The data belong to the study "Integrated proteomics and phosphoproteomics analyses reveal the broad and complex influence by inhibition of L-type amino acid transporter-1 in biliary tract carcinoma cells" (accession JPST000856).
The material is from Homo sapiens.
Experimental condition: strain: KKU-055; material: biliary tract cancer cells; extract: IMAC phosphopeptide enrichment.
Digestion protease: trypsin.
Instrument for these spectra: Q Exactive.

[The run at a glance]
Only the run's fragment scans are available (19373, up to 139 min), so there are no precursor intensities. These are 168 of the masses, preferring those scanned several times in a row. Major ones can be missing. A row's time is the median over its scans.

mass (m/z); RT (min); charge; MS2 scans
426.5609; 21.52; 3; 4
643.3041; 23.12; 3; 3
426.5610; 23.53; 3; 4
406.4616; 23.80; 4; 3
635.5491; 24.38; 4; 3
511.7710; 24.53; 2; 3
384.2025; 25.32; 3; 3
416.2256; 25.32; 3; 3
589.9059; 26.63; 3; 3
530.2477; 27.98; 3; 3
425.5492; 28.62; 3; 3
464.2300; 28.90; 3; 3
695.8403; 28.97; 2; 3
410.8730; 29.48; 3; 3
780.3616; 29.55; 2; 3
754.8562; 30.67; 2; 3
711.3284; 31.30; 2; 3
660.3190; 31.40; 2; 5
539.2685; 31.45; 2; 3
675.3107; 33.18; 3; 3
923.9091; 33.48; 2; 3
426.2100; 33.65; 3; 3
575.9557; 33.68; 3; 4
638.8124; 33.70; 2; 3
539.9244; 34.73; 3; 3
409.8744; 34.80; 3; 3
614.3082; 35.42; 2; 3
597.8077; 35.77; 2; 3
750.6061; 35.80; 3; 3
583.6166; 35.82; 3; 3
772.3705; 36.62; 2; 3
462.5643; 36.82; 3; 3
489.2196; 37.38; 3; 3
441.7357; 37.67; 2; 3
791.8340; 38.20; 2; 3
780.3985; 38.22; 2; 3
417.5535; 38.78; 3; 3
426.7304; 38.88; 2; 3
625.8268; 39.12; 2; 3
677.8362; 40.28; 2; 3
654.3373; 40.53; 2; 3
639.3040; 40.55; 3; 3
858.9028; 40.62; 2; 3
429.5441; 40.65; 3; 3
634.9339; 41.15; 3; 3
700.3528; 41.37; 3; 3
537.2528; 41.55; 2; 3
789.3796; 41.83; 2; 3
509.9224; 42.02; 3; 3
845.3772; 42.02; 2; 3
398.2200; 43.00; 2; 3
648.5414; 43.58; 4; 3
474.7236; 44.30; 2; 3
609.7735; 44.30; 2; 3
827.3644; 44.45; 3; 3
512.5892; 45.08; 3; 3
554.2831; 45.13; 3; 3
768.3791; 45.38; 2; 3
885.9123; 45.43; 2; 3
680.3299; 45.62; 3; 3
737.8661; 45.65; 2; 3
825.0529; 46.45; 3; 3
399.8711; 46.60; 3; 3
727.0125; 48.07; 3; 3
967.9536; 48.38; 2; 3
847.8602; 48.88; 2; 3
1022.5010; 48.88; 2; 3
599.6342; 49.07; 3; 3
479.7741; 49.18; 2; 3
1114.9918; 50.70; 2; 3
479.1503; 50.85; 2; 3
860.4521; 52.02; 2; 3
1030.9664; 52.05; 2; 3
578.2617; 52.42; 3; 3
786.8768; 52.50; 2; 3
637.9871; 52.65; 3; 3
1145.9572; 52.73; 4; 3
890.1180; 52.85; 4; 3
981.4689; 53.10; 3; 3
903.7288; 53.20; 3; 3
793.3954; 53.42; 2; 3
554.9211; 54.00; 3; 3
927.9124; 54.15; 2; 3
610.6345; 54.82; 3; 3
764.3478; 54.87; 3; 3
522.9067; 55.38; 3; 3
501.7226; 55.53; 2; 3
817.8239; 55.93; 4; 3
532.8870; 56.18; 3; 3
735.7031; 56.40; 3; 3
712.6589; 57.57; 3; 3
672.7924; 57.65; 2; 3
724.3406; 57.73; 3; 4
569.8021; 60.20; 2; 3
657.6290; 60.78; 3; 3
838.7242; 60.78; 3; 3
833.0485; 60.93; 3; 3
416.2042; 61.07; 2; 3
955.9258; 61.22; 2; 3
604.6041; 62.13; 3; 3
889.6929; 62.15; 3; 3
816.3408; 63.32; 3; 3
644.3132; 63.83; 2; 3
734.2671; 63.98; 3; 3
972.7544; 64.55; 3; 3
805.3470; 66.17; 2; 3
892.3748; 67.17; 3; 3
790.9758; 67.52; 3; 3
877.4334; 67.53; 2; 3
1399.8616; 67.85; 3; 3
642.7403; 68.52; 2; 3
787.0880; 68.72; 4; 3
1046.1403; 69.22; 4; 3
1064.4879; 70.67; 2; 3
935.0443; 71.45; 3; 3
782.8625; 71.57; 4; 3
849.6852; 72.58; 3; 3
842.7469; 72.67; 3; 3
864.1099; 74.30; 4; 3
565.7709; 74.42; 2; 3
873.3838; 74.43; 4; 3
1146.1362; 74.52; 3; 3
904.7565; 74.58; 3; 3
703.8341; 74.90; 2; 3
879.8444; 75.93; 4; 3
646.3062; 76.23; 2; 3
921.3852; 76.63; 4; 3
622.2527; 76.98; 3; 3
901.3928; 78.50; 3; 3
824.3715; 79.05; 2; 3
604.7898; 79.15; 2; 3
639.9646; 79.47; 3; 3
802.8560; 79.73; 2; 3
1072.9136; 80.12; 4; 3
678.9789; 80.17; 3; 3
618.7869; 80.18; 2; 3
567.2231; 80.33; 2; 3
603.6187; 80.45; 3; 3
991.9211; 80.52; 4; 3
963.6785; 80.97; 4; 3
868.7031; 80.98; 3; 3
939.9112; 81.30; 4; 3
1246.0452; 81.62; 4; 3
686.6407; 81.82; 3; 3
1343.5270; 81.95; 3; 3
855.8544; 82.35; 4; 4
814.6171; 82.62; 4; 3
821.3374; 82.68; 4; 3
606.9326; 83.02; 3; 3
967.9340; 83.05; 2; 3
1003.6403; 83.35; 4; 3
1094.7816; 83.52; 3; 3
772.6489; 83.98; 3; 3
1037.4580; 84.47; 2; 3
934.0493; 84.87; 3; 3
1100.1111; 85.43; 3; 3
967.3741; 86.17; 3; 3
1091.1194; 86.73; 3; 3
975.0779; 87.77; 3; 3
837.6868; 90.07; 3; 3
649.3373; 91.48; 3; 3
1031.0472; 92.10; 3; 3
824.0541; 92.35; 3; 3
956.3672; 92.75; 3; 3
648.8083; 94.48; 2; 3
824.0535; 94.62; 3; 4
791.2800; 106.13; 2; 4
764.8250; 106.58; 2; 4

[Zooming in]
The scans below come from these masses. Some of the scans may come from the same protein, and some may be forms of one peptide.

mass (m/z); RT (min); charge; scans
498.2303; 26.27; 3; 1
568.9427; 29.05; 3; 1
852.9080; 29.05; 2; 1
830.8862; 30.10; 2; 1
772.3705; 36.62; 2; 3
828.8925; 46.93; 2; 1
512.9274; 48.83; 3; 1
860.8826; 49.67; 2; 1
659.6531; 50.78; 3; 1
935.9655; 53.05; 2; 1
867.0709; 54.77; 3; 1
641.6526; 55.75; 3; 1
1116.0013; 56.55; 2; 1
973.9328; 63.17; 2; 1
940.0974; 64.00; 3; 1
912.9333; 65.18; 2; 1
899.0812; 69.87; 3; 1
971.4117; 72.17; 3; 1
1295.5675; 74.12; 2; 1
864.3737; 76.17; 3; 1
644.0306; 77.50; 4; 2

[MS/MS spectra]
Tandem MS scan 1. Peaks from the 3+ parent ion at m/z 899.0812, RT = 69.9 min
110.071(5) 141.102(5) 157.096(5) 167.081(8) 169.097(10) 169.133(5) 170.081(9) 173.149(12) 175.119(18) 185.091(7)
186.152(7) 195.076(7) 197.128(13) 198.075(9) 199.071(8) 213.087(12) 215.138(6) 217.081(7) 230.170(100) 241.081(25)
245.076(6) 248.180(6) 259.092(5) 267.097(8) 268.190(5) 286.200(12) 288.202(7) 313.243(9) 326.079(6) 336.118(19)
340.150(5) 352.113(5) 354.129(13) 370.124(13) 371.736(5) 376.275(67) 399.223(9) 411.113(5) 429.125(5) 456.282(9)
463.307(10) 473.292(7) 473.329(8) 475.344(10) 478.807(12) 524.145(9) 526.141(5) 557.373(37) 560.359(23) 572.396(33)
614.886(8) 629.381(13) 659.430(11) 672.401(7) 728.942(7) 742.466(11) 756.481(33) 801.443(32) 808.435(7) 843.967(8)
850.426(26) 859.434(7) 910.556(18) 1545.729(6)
Best match: no peptide assigned

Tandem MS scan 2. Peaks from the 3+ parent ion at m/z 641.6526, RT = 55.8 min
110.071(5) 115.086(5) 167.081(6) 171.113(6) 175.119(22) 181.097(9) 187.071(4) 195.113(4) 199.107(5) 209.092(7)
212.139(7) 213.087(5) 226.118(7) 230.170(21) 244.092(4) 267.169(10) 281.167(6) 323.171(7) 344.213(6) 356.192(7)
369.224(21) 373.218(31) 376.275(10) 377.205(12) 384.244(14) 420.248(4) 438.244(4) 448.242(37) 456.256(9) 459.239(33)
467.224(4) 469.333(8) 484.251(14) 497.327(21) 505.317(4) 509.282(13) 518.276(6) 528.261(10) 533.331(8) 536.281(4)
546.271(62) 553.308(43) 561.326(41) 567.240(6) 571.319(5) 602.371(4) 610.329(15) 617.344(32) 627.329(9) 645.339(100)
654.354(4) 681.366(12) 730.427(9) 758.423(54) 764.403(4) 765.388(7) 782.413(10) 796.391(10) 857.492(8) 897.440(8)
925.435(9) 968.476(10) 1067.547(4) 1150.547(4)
Best match: [+229.1629]-NDSVIVADQTPT[+79.9663]PTR - favoured, 75% / [+229.1629]-NDSVIVADQT[+79.9663]PTPTR - outside chance, 20%
Positional isomers that this scan does not fully resolve.
Fragment annotation (best match): y1 = 175.119, y3 = 373.218, b1 = 344.213, b2 = 459.239, b3 = 546.271, b4 = 645.339, b5 = 758.423, b6 = 857.492, y3-NH3 = 356.192, y4-H3PO4 = 456.256, y5-H3PO4 = 553.308, y6-H3PO4 = 654.354, y7-H3PO4 = 782.413, y8-H3PO4 = 897.440, y9-H3PO4 = 968.476, y10-H3PO4 = 1067.547, b3-H2O = 528.261, b4-H2O = 627.329, a3 = 518.276, a4 = 617.344, a5 = 730.427, VA internal = 171.113, TP-H2O internal = 181.097, AD internal = 187.071, TP internal = 199.107, DQ internal = 244.092, tag ion = 230.170

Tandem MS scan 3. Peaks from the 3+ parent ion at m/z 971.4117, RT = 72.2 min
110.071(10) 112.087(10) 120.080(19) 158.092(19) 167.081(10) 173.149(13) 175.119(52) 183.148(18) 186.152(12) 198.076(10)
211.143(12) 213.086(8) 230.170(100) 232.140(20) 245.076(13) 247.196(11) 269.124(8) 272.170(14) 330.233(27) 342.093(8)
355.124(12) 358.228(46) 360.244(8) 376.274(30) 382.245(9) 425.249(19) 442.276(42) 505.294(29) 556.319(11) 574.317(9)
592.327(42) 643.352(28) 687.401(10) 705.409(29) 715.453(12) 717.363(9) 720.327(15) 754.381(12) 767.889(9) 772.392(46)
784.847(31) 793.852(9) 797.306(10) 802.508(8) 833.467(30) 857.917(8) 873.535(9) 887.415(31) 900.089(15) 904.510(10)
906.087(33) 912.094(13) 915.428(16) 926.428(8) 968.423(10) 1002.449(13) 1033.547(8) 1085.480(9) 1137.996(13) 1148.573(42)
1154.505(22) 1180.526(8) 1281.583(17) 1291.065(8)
Best match: [+229.1629]-QFSIQAEDERES[+79.9663]T[+79.9663]DDESNPLGR - secure, 99%
Fragment annotation: y1 = 175.119, y2 = 232.140, y4 = 442.276, y5 = 556.319, y6 = 643.352, y7 = 772.392, y8 = 887.415, y9 = 1002.449, b1 = 358.228, b2 = 505.294, b3 = 592.327, b4 = 705.409, b5 = 833.467, b6 = 904.510, b7 = 1033.547, b8 = 1148.573, b10²⁺ = 717.363, y1-NH3 = 158.092, y4-NH3 = 425.249, y7-H2O = 754.381, y10-H3PO4 = 1085.480, b3-H2O = 574.317, b4-H2O = 687.401, a1 = 330.233, PL-CO internal = 183.148, PL internal = 211.143, ED internal = 245.076, immonium R-NH3 = 112.087, immonium F = 120.080, tag ion = 230.170

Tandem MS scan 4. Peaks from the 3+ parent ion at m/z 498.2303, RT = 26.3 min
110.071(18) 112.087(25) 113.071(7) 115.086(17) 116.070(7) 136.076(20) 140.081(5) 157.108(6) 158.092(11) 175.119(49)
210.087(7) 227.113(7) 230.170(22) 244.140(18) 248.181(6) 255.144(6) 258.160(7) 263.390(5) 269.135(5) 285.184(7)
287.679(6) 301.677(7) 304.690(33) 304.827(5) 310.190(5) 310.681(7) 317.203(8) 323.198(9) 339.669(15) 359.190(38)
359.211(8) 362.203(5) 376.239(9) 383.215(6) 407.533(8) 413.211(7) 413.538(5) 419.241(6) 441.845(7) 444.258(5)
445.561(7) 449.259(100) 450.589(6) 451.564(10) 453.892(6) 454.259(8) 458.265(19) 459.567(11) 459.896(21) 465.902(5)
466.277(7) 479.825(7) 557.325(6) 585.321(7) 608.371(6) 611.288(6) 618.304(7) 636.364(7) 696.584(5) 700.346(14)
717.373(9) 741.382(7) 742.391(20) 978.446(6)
Best match: [+229.1629]-ERSDYDRS[+79.9663]R - probable, 90%
Fragment annotation: y1 = 175.119, b1 = 359.211, b2²⁺ = 258.160, b3²⁺ = 301.677, b4 = 717.373, b4²⁺ = 359.190, y1-H2O = 157.108, y1-NH3 = 158.092, y2-H3PO4 = 244.140, y5-H3PO4²⁺ = 339.669, b3-NH3 = 585.321, b4-NH3 = 700.346, b6-NH3 = 978.446, immonium R-NH3 = 112.087, immonium Y = 136.076, tag ion = 230.170

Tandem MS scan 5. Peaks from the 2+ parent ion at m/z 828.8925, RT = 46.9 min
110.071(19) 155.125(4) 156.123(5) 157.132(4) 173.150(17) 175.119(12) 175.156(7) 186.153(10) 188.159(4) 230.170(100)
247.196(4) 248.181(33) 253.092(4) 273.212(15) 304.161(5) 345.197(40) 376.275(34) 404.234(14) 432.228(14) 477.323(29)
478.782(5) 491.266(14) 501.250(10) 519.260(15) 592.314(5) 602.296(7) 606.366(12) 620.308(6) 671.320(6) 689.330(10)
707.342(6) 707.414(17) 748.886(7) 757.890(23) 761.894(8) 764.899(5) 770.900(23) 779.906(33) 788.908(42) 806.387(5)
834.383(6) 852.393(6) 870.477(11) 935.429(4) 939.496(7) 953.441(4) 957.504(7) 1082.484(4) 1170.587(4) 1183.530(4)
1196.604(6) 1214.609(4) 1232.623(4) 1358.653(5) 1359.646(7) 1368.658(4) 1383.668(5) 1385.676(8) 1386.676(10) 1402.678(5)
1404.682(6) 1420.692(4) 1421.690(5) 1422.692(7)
Best match: [+229.1629]-DSSTS[+79.9663]YTETK[+229.1629] - probable, 90% / [+229.1629]-DSST[+79.9663]SYTETK[+229.1629] - outside chance, 10%
Positional isomers that this scan does not fully resolve.
Fragment annotation (best match): y1 = 376.275, y2 = 477.323, y3 = 606.366, y4 = 707.414, y5 = 870.477, b1 = 345.197, b2 = 432.228, b3 = 519.260, b4 = 620.308, y6-H3PO4 = 939.496, y9-H3PO4 = 1214.609, b3-H2O = 501.250, b4-H2O = 602.296, b5-H3PO4 = 689.330, b6-H3PO4 = 852.393, b7-H3PO4 = 953.441, b8-H3PO4 = 1082.484, b9-H3PO4 = 1183.530, a2 = 404.234, a3 = 491.266, a4 = 592.314, parent-H3PO4²⁺ = 779.906, tag ion = 230.170

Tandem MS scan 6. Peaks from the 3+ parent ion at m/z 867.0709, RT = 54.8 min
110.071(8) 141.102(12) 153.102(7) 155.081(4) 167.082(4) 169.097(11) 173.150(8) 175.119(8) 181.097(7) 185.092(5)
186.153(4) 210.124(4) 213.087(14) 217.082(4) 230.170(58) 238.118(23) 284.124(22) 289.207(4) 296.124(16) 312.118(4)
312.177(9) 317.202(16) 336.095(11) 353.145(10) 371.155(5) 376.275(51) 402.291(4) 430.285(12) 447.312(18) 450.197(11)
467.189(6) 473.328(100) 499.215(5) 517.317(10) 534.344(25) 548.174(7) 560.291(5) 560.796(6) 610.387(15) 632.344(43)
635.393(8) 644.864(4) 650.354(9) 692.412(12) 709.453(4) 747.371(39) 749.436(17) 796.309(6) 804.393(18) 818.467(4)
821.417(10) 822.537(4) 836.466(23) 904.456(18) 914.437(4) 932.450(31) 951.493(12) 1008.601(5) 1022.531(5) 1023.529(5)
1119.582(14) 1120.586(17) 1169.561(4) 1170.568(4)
Best match: [+229.1629]-SLSDNGQPGT[+79.9663]PDPADSGGTSAK[+229.1629] with an M+2 precursor - favoured, 80% / [+229.1629]-SLS[+79.9663]DN[+0.9840]GQPGTPDPADSGGTSAK[+229.1629] with an M+1 precursor - outside chance, 15%
Fragment annotation (best match): y1 = 376.275, y2 = 447.312, y3 = 534.344, y4 = 635.393, y5 = 692.412, y6 = 749.436, y7 = 836.466, y8 = 951.493, y9 = 1022.531, y10 = 1119.582, y10²⁺ = 560.291, b1 = 317.202, b2 = 430.285, b3 = 517.317, b4 = 632.344, b7-NH3 = 914.437, a1 = 289.207, a2 = 402.291, DPA internal = 284.124, PGT[+79.9663] internal = 336.095, PADS internal = 371.155, PGT[+79.9663]PD internal = 548.174, tag ion = 230.170, y10²⁺ iso1 = 560.796, y9 iso1 = 1023.529, y10 iso1 = 1120.586

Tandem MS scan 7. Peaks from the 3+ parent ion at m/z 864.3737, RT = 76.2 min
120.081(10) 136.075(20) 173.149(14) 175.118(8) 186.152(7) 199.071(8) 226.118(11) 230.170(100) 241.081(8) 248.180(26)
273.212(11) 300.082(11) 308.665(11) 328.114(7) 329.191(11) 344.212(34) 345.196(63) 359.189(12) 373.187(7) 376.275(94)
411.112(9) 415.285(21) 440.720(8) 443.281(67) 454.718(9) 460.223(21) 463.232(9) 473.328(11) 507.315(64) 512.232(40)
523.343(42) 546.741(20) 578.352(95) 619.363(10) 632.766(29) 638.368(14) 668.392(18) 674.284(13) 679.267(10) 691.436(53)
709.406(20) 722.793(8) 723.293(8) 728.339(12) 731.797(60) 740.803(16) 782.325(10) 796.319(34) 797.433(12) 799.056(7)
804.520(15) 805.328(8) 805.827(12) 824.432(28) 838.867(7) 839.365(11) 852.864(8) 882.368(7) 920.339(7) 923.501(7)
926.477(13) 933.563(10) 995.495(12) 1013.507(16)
Best match: [+229.1629]-N[+0.9840]DREY[+79.9663]DSGDT[+79.9663]DEIIAMK[+229.1629] - probable, 90%
Fragment annotation: y1 = 376.275, y2 = 507.315, y3 = 578.352, y4 = 691.436, y5 = 804.520, y6 = 933.563, b1 = 345.196, b2 = 460.223, b3²⁺ = 308.665, b4²⁺ = 373.187, b4-NH3 = 728.339, immonium Y = 136.075, tag ion = 230.170

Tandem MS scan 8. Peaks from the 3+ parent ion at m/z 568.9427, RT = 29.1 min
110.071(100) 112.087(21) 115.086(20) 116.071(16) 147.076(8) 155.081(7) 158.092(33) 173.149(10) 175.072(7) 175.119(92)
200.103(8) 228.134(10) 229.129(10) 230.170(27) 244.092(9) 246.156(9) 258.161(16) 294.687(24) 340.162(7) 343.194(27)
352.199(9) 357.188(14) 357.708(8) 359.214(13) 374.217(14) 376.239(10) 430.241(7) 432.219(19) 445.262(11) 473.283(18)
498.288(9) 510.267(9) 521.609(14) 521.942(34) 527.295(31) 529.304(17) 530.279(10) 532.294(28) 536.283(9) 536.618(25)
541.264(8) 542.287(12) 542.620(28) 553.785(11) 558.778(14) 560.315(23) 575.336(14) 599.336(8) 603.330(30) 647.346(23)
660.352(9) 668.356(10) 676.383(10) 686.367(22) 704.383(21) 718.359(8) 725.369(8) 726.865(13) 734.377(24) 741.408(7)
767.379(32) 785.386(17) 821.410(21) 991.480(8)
Best match: [+229.1629]-ERTS[+79.9663]TSSSSVQAR - favoured, 70% / [+229.1629]-ERTST[+79.9663]SSSSVQAR - outside chance, 20%
Positional isomers that this scan does not fully resolve.
Fragment annotation (best match): y1 = 175.119, y2 = 246.156, y3 = 374.217, y4 = 473.283, y5 = 560.315, y6 = 647.346, y7 = 734.377, y8 = 821.410, b1 = 359.214, b2²⁺ = 258.161, y1-NH3 = 158.092, y2-NH3 = 229.129, y3-NH3 = 357.188, y10-H3PO4 = 991.480, b2-NH3 = 498.288, b3-NH3 = 599.336, b4-H3PO4²⁺ = 343.194, parent-H3PO4³⁺ = 536.283, immonium R-NH3 = 112.087, tag ion = 230.170

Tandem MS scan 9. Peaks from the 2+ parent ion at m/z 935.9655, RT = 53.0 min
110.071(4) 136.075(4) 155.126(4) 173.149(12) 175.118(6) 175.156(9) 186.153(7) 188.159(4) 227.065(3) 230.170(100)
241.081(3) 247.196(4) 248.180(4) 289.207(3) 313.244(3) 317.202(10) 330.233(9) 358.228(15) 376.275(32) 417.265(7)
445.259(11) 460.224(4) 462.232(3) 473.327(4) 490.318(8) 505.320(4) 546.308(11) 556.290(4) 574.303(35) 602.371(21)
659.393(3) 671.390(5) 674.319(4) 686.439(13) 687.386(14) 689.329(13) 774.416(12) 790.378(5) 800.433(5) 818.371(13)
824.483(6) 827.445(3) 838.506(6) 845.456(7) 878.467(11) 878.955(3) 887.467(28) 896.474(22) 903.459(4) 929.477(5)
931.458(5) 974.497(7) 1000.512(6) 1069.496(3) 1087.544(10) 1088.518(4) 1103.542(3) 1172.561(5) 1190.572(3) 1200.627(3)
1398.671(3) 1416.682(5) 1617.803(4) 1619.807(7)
Best match: [+229.1629]-SQEDEISS[+79.9663]PVNK[+229.1629] - favoured, 80% / [+229.1629]-SQEDEIS[+79.9663]SPVNK[+229.1629] - outside chance, 15%
Positional isomers that this scan does not fully resolve.
Fragment annotation (best match): y1 = 376.275, y2 = 490.318, y4 = 686.439, b1 = 317.202, b2 = 445.259, b3 = 574.303, b4 = 689.329, b5 = 818.371, b6 = 931.458, b3-H2O = 556.290, a1 = 289.207, a2 = 417.265, a3 = 546.308, a5 = 790.378, a6 = 903.459, tag ion = 230.170

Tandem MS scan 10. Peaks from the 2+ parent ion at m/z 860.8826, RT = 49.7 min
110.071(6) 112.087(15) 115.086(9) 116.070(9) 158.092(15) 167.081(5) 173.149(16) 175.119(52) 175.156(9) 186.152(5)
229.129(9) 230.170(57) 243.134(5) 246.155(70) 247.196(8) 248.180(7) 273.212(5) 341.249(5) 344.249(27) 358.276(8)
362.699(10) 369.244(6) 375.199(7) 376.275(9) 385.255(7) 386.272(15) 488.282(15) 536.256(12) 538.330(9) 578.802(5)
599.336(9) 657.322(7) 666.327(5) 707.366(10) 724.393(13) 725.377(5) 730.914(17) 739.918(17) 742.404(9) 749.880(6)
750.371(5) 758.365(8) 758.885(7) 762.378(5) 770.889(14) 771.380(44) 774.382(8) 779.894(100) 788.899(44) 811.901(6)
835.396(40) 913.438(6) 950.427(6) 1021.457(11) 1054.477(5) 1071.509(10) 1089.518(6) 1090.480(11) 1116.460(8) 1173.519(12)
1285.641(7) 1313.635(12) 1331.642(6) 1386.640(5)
Best match: [+229.1629]-RM[+15.9949]S[+79.9663]ADMSEIEAR - secure, 99%
Fragment annotation: y1 = 175.119, y2 = 246.155, y3 = 375.199, y4 = 488.282, y7 = 835.396, y8 = 950.427, y9 = 1021.457, b1 = 386.272, y1-NH3 = 158.092, y2-NH3 = 229.129, y10-H3PO4 = 1090.480, a1 = 358.276, parent-H3PO4²⁺ = 811.901, immonium R-NH3 = 112.087, tag ion = 230.170

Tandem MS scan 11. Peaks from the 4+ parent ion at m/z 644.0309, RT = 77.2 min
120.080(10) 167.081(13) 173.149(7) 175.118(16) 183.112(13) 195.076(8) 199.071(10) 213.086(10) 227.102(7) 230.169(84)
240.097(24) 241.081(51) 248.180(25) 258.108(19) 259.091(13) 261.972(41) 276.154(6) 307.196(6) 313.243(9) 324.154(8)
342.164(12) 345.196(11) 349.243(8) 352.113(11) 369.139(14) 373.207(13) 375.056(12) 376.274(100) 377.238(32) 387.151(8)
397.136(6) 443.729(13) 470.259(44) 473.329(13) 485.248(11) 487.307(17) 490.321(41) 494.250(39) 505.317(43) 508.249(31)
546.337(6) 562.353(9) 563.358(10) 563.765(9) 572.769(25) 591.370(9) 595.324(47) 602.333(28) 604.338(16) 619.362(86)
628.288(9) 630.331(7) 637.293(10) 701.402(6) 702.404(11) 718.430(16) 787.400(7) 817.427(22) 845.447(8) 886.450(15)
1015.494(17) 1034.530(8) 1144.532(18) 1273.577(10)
Best match: [+229.1629]-FLET[+79.9663]DS[+79.9663]EEEQEEVNEK[+229.1629] - secure, 99%
Fragment annotation: y1 = 376.274, y2 = 505.317, y4 = 718.430, b1 = 377.238, b2 = 490.321, b3 = 619.362, y2-H2O = 487.307, y3-NH3 = 602.333, y4-NH3 = 701.402, b4-H3PO4 = 702.404, b5-H3PO4 = 817.427, a1 = 349.243, a3 = 591.370, EEQ-H2O internal = 369.139, EEQ internal = 387.151, immonium F = 120.080, tag ion = 230.169

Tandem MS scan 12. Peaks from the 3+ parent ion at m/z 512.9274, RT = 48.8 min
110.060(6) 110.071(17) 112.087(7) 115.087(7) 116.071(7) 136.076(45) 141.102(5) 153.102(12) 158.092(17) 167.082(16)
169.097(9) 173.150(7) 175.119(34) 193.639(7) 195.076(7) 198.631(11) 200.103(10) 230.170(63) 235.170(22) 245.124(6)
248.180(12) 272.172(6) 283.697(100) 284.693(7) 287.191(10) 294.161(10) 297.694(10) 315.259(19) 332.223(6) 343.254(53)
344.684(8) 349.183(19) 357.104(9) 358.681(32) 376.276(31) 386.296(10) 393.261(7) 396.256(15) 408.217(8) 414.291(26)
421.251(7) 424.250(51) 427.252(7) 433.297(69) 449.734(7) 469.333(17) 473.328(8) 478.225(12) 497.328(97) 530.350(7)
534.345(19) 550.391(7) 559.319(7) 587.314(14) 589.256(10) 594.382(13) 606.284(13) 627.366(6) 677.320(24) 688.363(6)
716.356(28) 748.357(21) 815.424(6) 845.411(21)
Best match: [+229.1629]-LAT[+79.9663]PPAAQESSR - secure, 99%
Fragment annotation: y1 = 175.119, y3 = 349.183, y4 = 478.225, y5 = 606.284, y6 = 677.320, y7 = 748.357, y8 = 845.411, b1 = 343.254, b2 = 414.291, y1-NH3 = 158.092, y2-NH3 = 245.124, y5-NH3 = 589.256, b3-H3PO4 = 497.328, b4-H3PO4 = 594.382, a1 = 315.259, a2 = 386.296, immonium R-NH3 = 112.087, tag ion = 230.170

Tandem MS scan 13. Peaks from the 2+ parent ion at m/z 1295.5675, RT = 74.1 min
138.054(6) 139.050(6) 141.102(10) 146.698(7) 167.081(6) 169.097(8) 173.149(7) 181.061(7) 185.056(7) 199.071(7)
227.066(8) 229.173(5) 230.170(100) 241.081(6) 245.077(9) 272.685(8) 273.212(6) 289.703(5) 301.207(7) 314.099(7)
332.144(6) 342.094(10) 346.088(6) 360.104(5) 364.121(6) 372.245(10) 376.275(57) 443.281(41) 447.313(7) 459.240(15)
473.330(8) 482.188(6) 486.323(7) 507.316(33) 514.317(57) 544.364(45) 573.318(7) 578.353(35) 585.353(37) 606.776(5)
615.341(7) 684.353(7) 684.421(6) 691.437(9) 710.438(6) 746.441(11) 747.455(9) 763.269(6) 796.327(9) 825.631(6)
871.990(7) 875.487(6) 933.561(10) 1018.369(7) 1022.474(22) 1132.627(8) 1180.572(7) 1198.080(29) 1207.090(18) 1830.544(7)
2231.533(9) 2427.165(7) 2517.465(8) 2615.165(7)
Against scan 7, this peptide measures about 0.98 Da lighter. Shared peaks include scan 7's y1, y2, y3, y4 and y6. Moved by the same mass: that scan's b2 to 459.240.
Best match: [+229.1629]-NDREYDS[+79.9663]GDT[+79.9663]DEIIAMK[+229.1629] - secure, 98%
Fragment annotation: y1 = 376.275, y2 = 507.316, y3 = 578.353, y4 = 691.437, y6 = 933.561, b2 = 459.240, b3 = 615.341, b6 = 1022.474, tag ion = 230.170

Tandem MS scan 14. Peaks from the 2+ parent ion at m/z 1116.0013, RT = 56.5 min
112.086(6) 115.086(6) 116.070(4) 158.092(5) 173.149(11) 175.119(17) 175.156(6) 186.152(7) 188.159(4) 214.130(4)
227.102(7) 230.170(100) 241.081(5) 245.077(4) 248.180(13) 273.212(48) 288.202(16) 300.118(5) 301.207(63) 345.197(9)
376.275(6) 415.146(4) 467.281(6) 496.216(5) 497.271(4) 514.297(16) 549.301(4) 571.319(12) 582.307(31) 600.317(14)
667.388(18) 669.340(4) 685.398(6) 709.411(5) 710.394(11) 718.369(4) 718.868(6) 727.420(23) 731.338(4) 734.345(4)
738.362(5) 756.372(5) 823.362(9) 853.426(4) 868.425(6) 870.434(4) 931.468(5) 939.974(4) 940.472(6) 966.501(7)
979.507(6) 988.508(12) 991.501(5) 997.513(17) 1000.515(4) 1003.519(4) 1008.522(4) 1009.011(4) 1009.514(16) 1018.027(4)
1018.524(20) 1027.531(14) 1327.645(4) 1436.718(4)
Best match: [+229.1629]-APSDSSLGT[+79.9663]PS[+79.9663]DGRPELR - outside chance, 25% / [+229.1629]-APSDS[+79.9663]SLGT[+79.9663]PSDGRPELR - outside chance, 25% / [+229.1629]-APSDSS[+79.9663]LGT[+79.9663]PSDGRPELR - outside chance, 15% / [+229.1629]-APSDS[+79.9663]SLGTPS[+79.9663]DGRPELR - outside chance, 10%
Positional isomers that this scan does not fully resolve.
Fragment annotation (best match): y1 = 175.119, y2 = 288.202, y4 = 514.297, y6 = 727.420, b1 = 301.207, b4 = 600.317, y1-NH3 = 158.092, y4-NH3 = 497.271, y6-H2O = 709.411, y6-NH3 = 710.394, y9-H3PO4 = 1008.522, b3-H2O = 467.281, b4-H2O = 582.307, b5-H2O = 669.340, b6-H2O = 756.372, b9-H3PO4 = 1027.531, a1 = 273.212, GR internal = 214.130, PE internal = 227.102, PSD internal = 300.118, immonium R-NH3 = 112.086, tag ion = 230.170

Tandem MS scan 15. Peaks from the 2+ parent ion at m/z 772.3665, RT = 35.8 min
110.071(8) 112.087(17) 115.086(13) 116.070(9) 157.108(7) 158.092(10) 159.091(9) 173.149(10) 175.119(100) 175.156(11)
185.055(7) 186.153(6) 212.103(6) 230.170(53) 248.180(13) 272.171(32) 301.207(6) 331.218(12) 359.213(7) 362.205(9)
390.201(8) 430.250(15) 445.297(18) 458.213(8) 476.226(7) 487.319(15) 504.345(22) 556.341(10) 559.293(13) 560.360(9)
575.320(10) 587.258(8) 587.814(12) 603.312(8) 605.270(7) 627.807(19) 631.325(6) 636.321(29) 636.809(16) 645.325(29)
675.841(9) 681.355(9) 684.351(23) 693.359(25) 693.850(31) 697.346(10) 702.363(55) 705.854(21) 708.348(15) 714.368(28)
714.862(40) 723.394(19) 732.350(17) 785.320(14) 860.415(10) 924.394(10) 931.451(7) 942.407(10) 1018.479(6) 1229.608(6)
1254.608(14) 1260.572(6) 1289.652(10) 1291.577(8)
Best match: [+229.1629]-TRS[+79.9663]EREWDR - secure, 99%
Fragment annotation: y1 = 175.119, y3 = 476.226, y4 = 605.270, b1 = 331.218, b2 = 487.319, b7²⁺ = 627.807, y1-H2O = 157.108, y1-NH3 = 158.092, y3-H2O = 458.213, y4-H2O = 587.258, b3-H3PO4 = 556.341, b8-H3PO4²⁺ = 636.321, immonium R-NH3 = 112.087, immonium W = 159.091, tag ion = 230.170

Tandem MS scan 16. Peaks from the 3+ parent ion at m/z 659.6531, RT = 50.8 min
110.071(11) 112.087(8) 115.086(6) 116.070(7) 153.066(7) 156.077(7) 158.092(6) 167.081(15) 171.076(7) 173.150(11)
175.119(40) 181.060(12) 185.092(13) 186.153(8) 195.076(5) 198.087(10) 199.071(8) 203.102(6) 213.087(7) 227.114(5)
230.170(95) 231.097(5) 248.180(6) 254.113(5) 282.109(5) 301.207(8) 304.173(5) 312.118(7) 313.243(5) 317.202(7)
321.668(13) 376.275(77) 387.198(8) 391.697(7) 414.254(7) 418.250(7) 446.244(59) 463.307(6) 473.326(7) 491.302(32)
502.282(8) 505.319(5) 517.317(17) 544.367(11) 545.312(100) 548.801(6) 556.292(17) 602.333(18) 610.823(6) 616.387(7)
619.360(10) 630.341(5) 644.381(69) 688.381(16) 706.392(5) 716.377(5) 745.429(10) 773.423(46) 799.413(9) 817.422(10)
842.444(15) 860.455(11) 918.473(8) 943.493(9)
Best match: [+229.1629]-SEVVESTT[+79.9663]ESQDK[+229.1629] - uncertain, 45% / [+229.1629]-SEVVESTTES[+79.9663]QDK[+229.1629] - uncertain, 40% / [+229.1629]-SEVVEST[+79.9663]TESQDK[+229.1629] - outside chance, 10%
Positional isomers that this scan does not fully resolve.
Fragment annotation (best match): y1 = 376.275, y2 = 491.302, y3 = 619.360, y4 = 706.392, b1 = 317.202, b2 = 446.244, b3 = 545.312, b4 = 644.381, b5 = 773.423, b6 = 860.455, y3-NH3 = 602.333, y4-H2O = 688.381, y5-H2O = 817.422, y6-H3PO4 = 918.473, b6-H2O = 842.444, b7-H2O = 943.493, a2 = 418.250, a3 = 517.317, a4 = 616.387, a5 = 745.429, tag ion = 230.170

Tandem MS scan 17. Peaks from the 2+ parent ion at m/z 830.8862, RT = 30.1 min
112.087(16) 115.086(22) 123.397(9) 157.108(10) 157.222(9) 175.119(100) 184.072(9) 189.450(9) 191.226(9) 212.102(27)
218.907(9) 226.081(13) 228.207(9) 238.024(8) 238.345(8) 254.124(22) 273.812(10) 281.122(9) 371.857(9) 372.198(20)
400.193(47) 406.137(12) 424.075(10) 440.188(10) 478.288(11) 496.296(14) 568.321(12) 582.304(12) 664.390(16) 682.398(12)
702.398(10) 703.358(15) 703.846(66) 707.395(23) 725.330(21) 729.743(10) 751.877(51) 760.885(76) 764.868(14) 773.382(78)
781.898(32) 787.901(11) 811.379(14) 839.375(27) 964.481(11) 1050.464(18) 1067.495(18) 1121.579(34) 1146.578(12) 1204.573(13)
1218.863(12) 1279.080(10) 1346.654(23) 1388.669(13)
Best match: [+42.0106]-SNRPNNNPGGS[+79.9663]LRR - probable, 90%
Fragment annotation: y1 = 175.119, b3 = 400.193, b6 = 725.330, b7 = 839.375, b10 = 1050.464, y1-H2O = 157.108, y11-H3PO4²⁺ = 582.304, b2-H2O = 226.081, b13-H3PO4 = 1388.669, a3 = 372.198, a7 = 811.379, parent-H3PO4²⁺ = 781.898, PGG internal = 212.102, PNNN internal = 440.188, immonium R-NH3 = 112.087

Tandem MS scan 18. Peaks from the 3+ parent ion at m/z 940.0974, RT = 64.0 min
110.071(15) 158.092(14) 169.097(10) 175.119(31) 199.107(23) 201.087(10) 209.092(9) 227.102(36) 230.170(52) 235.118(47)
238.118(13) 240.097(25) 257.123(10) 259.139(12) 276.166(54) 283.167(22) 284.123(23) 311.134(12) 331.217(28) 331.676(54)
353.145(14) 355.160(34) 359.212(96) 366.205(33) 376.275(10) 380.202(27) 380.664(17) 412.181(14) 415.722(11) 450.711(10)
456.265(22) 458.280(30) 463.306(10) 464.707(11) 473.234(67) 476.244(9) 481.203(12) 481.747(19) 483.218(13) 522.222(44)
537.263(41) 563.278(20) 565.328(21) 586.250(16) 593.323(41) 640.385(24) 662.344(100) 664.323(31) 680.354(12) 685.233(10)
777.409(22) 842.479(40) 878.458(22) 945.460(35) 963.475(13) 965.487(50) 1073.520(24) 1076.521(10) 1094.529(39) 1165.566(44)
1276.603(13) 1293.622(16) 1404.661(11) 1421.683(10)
Best match: [+229.1629]-EPHS[+79.9663]PADQPEQQAESTLTSAETR - secure, 99%
Fragment annotation: y1 = 175.119, y2 = 276.166, y4 = 476.244, y5 = 563.278, y6 = 664.323, y7 = 777.409, y8 = 878.458, y9 = 965.487, y10 = 1094.529, y11 = 1165.566, y12 = 1293.622, y13 = 1421.683, b1 = 359.212, b2 = 456.265, b3 = 593.323, b4²⁺ = 380.664, b6²⁺ = 464.707, b7²⁺ = 522.222, b8²⁺ = 586.250, y1-NH3 = 158.092, y2-NH3 = 259.139, y10-H2O = 1076.521, y12-NH3 = 1276.603, y13-NH3 = 1404.661, b4-H3PO4 = 662.344, b4-H3PO4²⁺ = 331.676, b5-H3PO4²⁺ = 380.202, b6-H3PO4²⁺ = 415.722, b7-H3PO4 = 945.460, b7-H3PO4²⁺ = 473.234, b8-H3PO4 = 1073.520, b8-H3PO4²⁺ = 537.263, a1 = 331.217, a3 = 565.328, PA internal = 169.097, PE-CO internal = 199.107, AE internal = 201.087, PE-H2O internal = 209.092, PE internal = 227.102, PH internal = 235.118, QQ internal = 257.123, PAD internal = 284.123, QPE internal = 355.160, PADQ internal = 412.181, QPEQ internal = 483.218, PHS[+79.9663]PAD internal = 685.233, immonium H = 110.071, tag ion = 230.170

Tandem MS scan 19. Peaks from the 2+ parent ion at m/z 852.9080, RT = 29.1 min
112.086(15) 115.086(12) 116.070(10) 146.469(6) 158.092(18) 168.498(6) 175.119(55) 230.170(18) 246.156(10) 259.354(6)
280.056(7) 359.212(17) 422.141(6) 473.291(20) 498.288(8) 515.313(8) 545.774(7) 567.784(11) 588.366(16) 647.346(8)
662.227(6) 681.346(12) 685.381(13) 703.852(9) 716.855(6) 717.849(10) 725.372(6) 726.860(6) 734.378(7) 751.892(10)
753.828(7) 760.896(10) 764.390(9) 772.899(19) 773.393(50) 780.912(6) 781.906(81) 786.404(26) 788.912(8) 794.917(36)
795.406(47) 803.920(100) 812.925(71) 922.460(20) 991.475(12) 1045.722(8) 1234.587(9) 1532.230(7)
Best match: [+229.1629]-ERTS[+79.9663]TSSSSVQAR - probable, 90% / [+229.1629]-ERT[+79.9663]STSSSSVQAR - outside chance, 5%
Positional isomers that this scan does not fully resolve.
Fragment annotation (best match): y1 = 175.119, y2 = 246.156, y6 = 647.346, y7 = 734.378, y9 = 922.460, b1 = 359.212, b2 = 515.313, y1-NH3 = 158.092, y10-H3PO4 = 991.475, b2-NH3 = 498.288, b4-H3PO4 = 685.381, b9-H3PO4²⁺ = 567.784, b11-H3PO4²⁺ = 681.346, a3 = 588.366, parent-H3PO4²⁺ = 803.920, immonium R-NH3 = 112.086, tag ion = 230.170

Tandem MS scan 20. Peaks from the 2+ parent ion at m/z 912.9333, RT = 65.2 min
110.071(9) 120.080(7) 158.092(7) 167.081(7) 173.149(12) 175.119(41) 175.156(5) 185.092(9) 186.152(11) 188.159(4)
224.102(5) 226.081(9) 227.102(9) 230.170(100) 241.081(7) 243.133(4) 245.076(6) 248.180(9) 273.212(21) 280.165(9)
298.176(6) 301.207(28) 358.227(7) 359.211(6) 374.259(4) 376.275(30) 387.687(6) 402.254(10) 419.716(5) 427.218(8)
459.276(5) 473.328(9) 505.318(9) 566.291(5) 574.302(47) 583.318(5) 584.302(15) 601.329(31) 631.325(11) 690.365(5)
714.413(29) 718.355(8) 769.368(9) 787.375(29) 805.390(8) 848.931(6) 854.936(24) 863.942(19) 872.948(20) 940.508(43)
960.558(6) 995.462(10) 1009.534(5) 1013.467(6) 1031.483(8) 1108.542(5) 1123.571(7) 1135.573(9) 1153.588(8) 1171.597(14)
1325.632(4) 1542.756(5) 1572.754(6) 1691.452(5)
Best match: [+229.1629]-ATGDGSS[+79.9663]PELPSLER - secure, 99%
Fragment annotation: y1 = 175.119, y5 = 601.329, y6 = 714.413, y8 = 940.508, b1 = 301.207, b2 = 402.254, b3 = 459.276, b4 = 574.302, b5 = 631.325, b6 = 718.355, y1-NH3 = 158.092, y5-H2O = 583.318, y5-NH3 = 584.302, y9-H3PO4 = 1009.534, y11-H3PO4 = 1153.588, y13-H3PO4 = 1325.632, b7-H3PO4 = 787.375, b9-H3PO4 = 1013.467, a1 = 273.212, a2 = 374.259, a6 = 690.365, parent-H3PO4²⁺ = 863.942, PS-H2O internal = 167.081, PS internal = 185.092, PE internal = 227.102, EL internal = 243.133, LPS-H2O internal = 280.165, LPS internal = 298.176, ELPS internal = 427.218, tag ion = 230.170

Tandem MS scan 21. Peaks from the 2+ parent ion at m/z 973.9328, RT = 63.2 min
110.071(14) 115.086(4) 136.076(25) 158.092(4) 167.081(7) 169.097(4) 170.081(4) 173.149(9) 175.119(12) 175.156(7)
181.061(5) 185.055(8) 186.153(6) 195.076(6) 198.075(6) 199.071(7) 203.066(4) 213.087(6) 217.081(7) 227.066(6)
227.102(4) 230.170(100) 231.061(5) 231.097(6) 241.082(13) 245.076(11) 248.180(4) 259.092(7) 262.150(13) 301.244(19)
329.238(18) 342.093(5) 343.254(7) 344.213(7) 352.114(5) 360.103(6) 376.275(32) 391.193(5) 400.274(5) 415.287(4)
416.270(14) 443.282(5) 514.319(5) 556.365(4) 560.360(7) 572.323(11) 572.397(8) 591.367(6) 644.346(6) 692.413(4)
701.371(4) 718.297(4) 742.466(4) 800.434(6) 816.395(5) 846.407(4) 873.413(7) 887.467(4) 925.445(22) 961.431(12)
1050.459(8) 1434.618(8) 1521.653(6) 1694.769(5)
Best match: [+229.1629]-VSPASESPFS[+79.9663]EEESR - probable, 95%
Fragment annotation: y1 = 175.119, y2 = 262.150, y3 = 391.193, b1 = 329.238, b2 = 416.270, b6 = 800.434, b7 = 887.467, y1-NH3 = 158.092, y6-H3PO4 = 718.297, a1 = 301.244, tag ion = 230.170

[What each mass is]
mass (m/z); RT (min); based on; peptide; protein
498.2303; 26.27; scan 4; [+229.1629]-ERSDYDRS[+79.9663]R; SRRT
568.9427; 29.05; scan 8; [+229.1629]-ERTS[+79.9663]TSSSSVQAR (site uncertain); ACIN1
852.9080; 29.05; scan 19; [+229.1629]-ERTS[+79.9663]TSSSSVQAR (site uncertain); ACIN1
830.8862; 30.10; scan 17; [+42.0106]-SNRPNNNPGGS[+79.9663]LRR; TRIP12
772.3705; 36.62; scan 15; [+229.1629]-TRS[+79.9663]EREWDR; ACIN1
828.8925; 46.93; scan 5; [+229.1629]-DSSTS[+79.9663]YTETK[+229.1629] (site uncertain); ACIN1
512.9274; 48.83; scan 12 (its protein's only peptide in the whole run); [+229.1629]-LAT[+79.9663]PPAAQESSR; RAD54L2 (rests on one peptide)
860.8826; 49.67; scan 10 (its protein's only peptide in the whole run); [+229.1629]-RM[+15.9949]S[+79.9663]ADMSEIEAR; MAP3K7 (rests on one peptide)
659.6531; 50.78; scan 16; [+229.1629]-SEVVESTT[+79.9663]ESQDK[+229.1629] (site uncertain); RIF1
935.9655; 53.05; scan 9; [+229.1629]-SQEDEISS[+79.9663]PVNK[+229.1629] (site uncertain); RIF1
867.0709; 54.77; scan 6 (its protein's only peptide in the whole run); [+229.1629]-SLSDNGQPGT[+79.9663]PDPADSGGTSAK[+229.1629] with an M+2 precursor (modification uncertain); UTP20 (rests on one peptide)
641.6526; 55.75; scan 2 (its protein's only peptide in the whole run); [+229.1629]-NDSVIVADQTPT[+79.9663]PTR (site uncertain); ATF2 (rests on one peptide)
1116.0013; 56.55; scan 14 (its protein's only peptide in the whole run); [+229.1629]-APSDSSLGT[+79.9663]PS[+79.9663]DGRPELR (only a guess); TRIP10, if the peptide is right (rests on one peptide)
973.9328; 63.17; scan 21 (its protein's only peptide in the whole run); [+229.1629]-VSPASESPFS[+79.9663]EEESR; SYBU (rests on one peptide)
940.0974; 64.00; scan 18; [+229.1629]-EPHS[+79.9663]PADQPEQQAESTLTSAETR; ZNF106
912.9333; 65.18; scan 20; [+229.1629]-ATGDGSS[+79.9663]PELPSLER; ZNF106
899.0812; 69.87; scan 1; unlabelled; -
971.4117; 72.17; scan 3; [+229.1629]-QFSIQAEDERES[+79.9663]T[+79.9663]DDESNPLGR; TRIP12
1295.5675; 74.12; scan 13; [+229.1629]-NDREYDS[+79.9663]GDT[+79.9663]DEIIAMK[+229.1629]; NOL8
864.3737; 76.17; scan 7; [+229.1629]-N[+0.9840]DREY[+79.9663]DSGDT[+79.9663]DEIIAMK[+229.1629]; NOL8
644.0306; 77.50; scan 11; [+229.1629]-FLET[+79.9663]DS[+79.9663]EEEQEEVNEK[+229.1629]; NOL8

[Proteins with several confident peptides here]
- Scans 3 and 17: 2 peptides of E3 ubiquitin-protein ligase TRIP12 (TRIP12, Q14669). These scans cover residues 2-15 and 1365-1386 of its 1992 residues.
- Scans 5, 8, 15 and 19: 3 peptides of Apoptotic chromatin condensation inducer in the nucleus (ACIN1, Q9UKV3). These scans cover residues 663-672, 695-707 and 1159-1167 of its 1341 residues.
- Scans 7, 11 and 13: 2 peptides of Nucleolar protein 8 (NOL8, Q76FK4). These scans cover residues 372-388 and 885-900 of its 1167 residues.
- Scans 9 and 16: 2 peptides of Telomere-associated protein RIF1 (RIF1, Q5UIP0). These scans cover residues 1422-1434 and 2189-2200 of its 2472 residues.
- Scans 18 and 20: 2 peptides of Zinc finger protein 106 (ZNF106, Q9H2Y7). These scans cover residues 1020-1034 and 1325-1347 of its 1883 residues.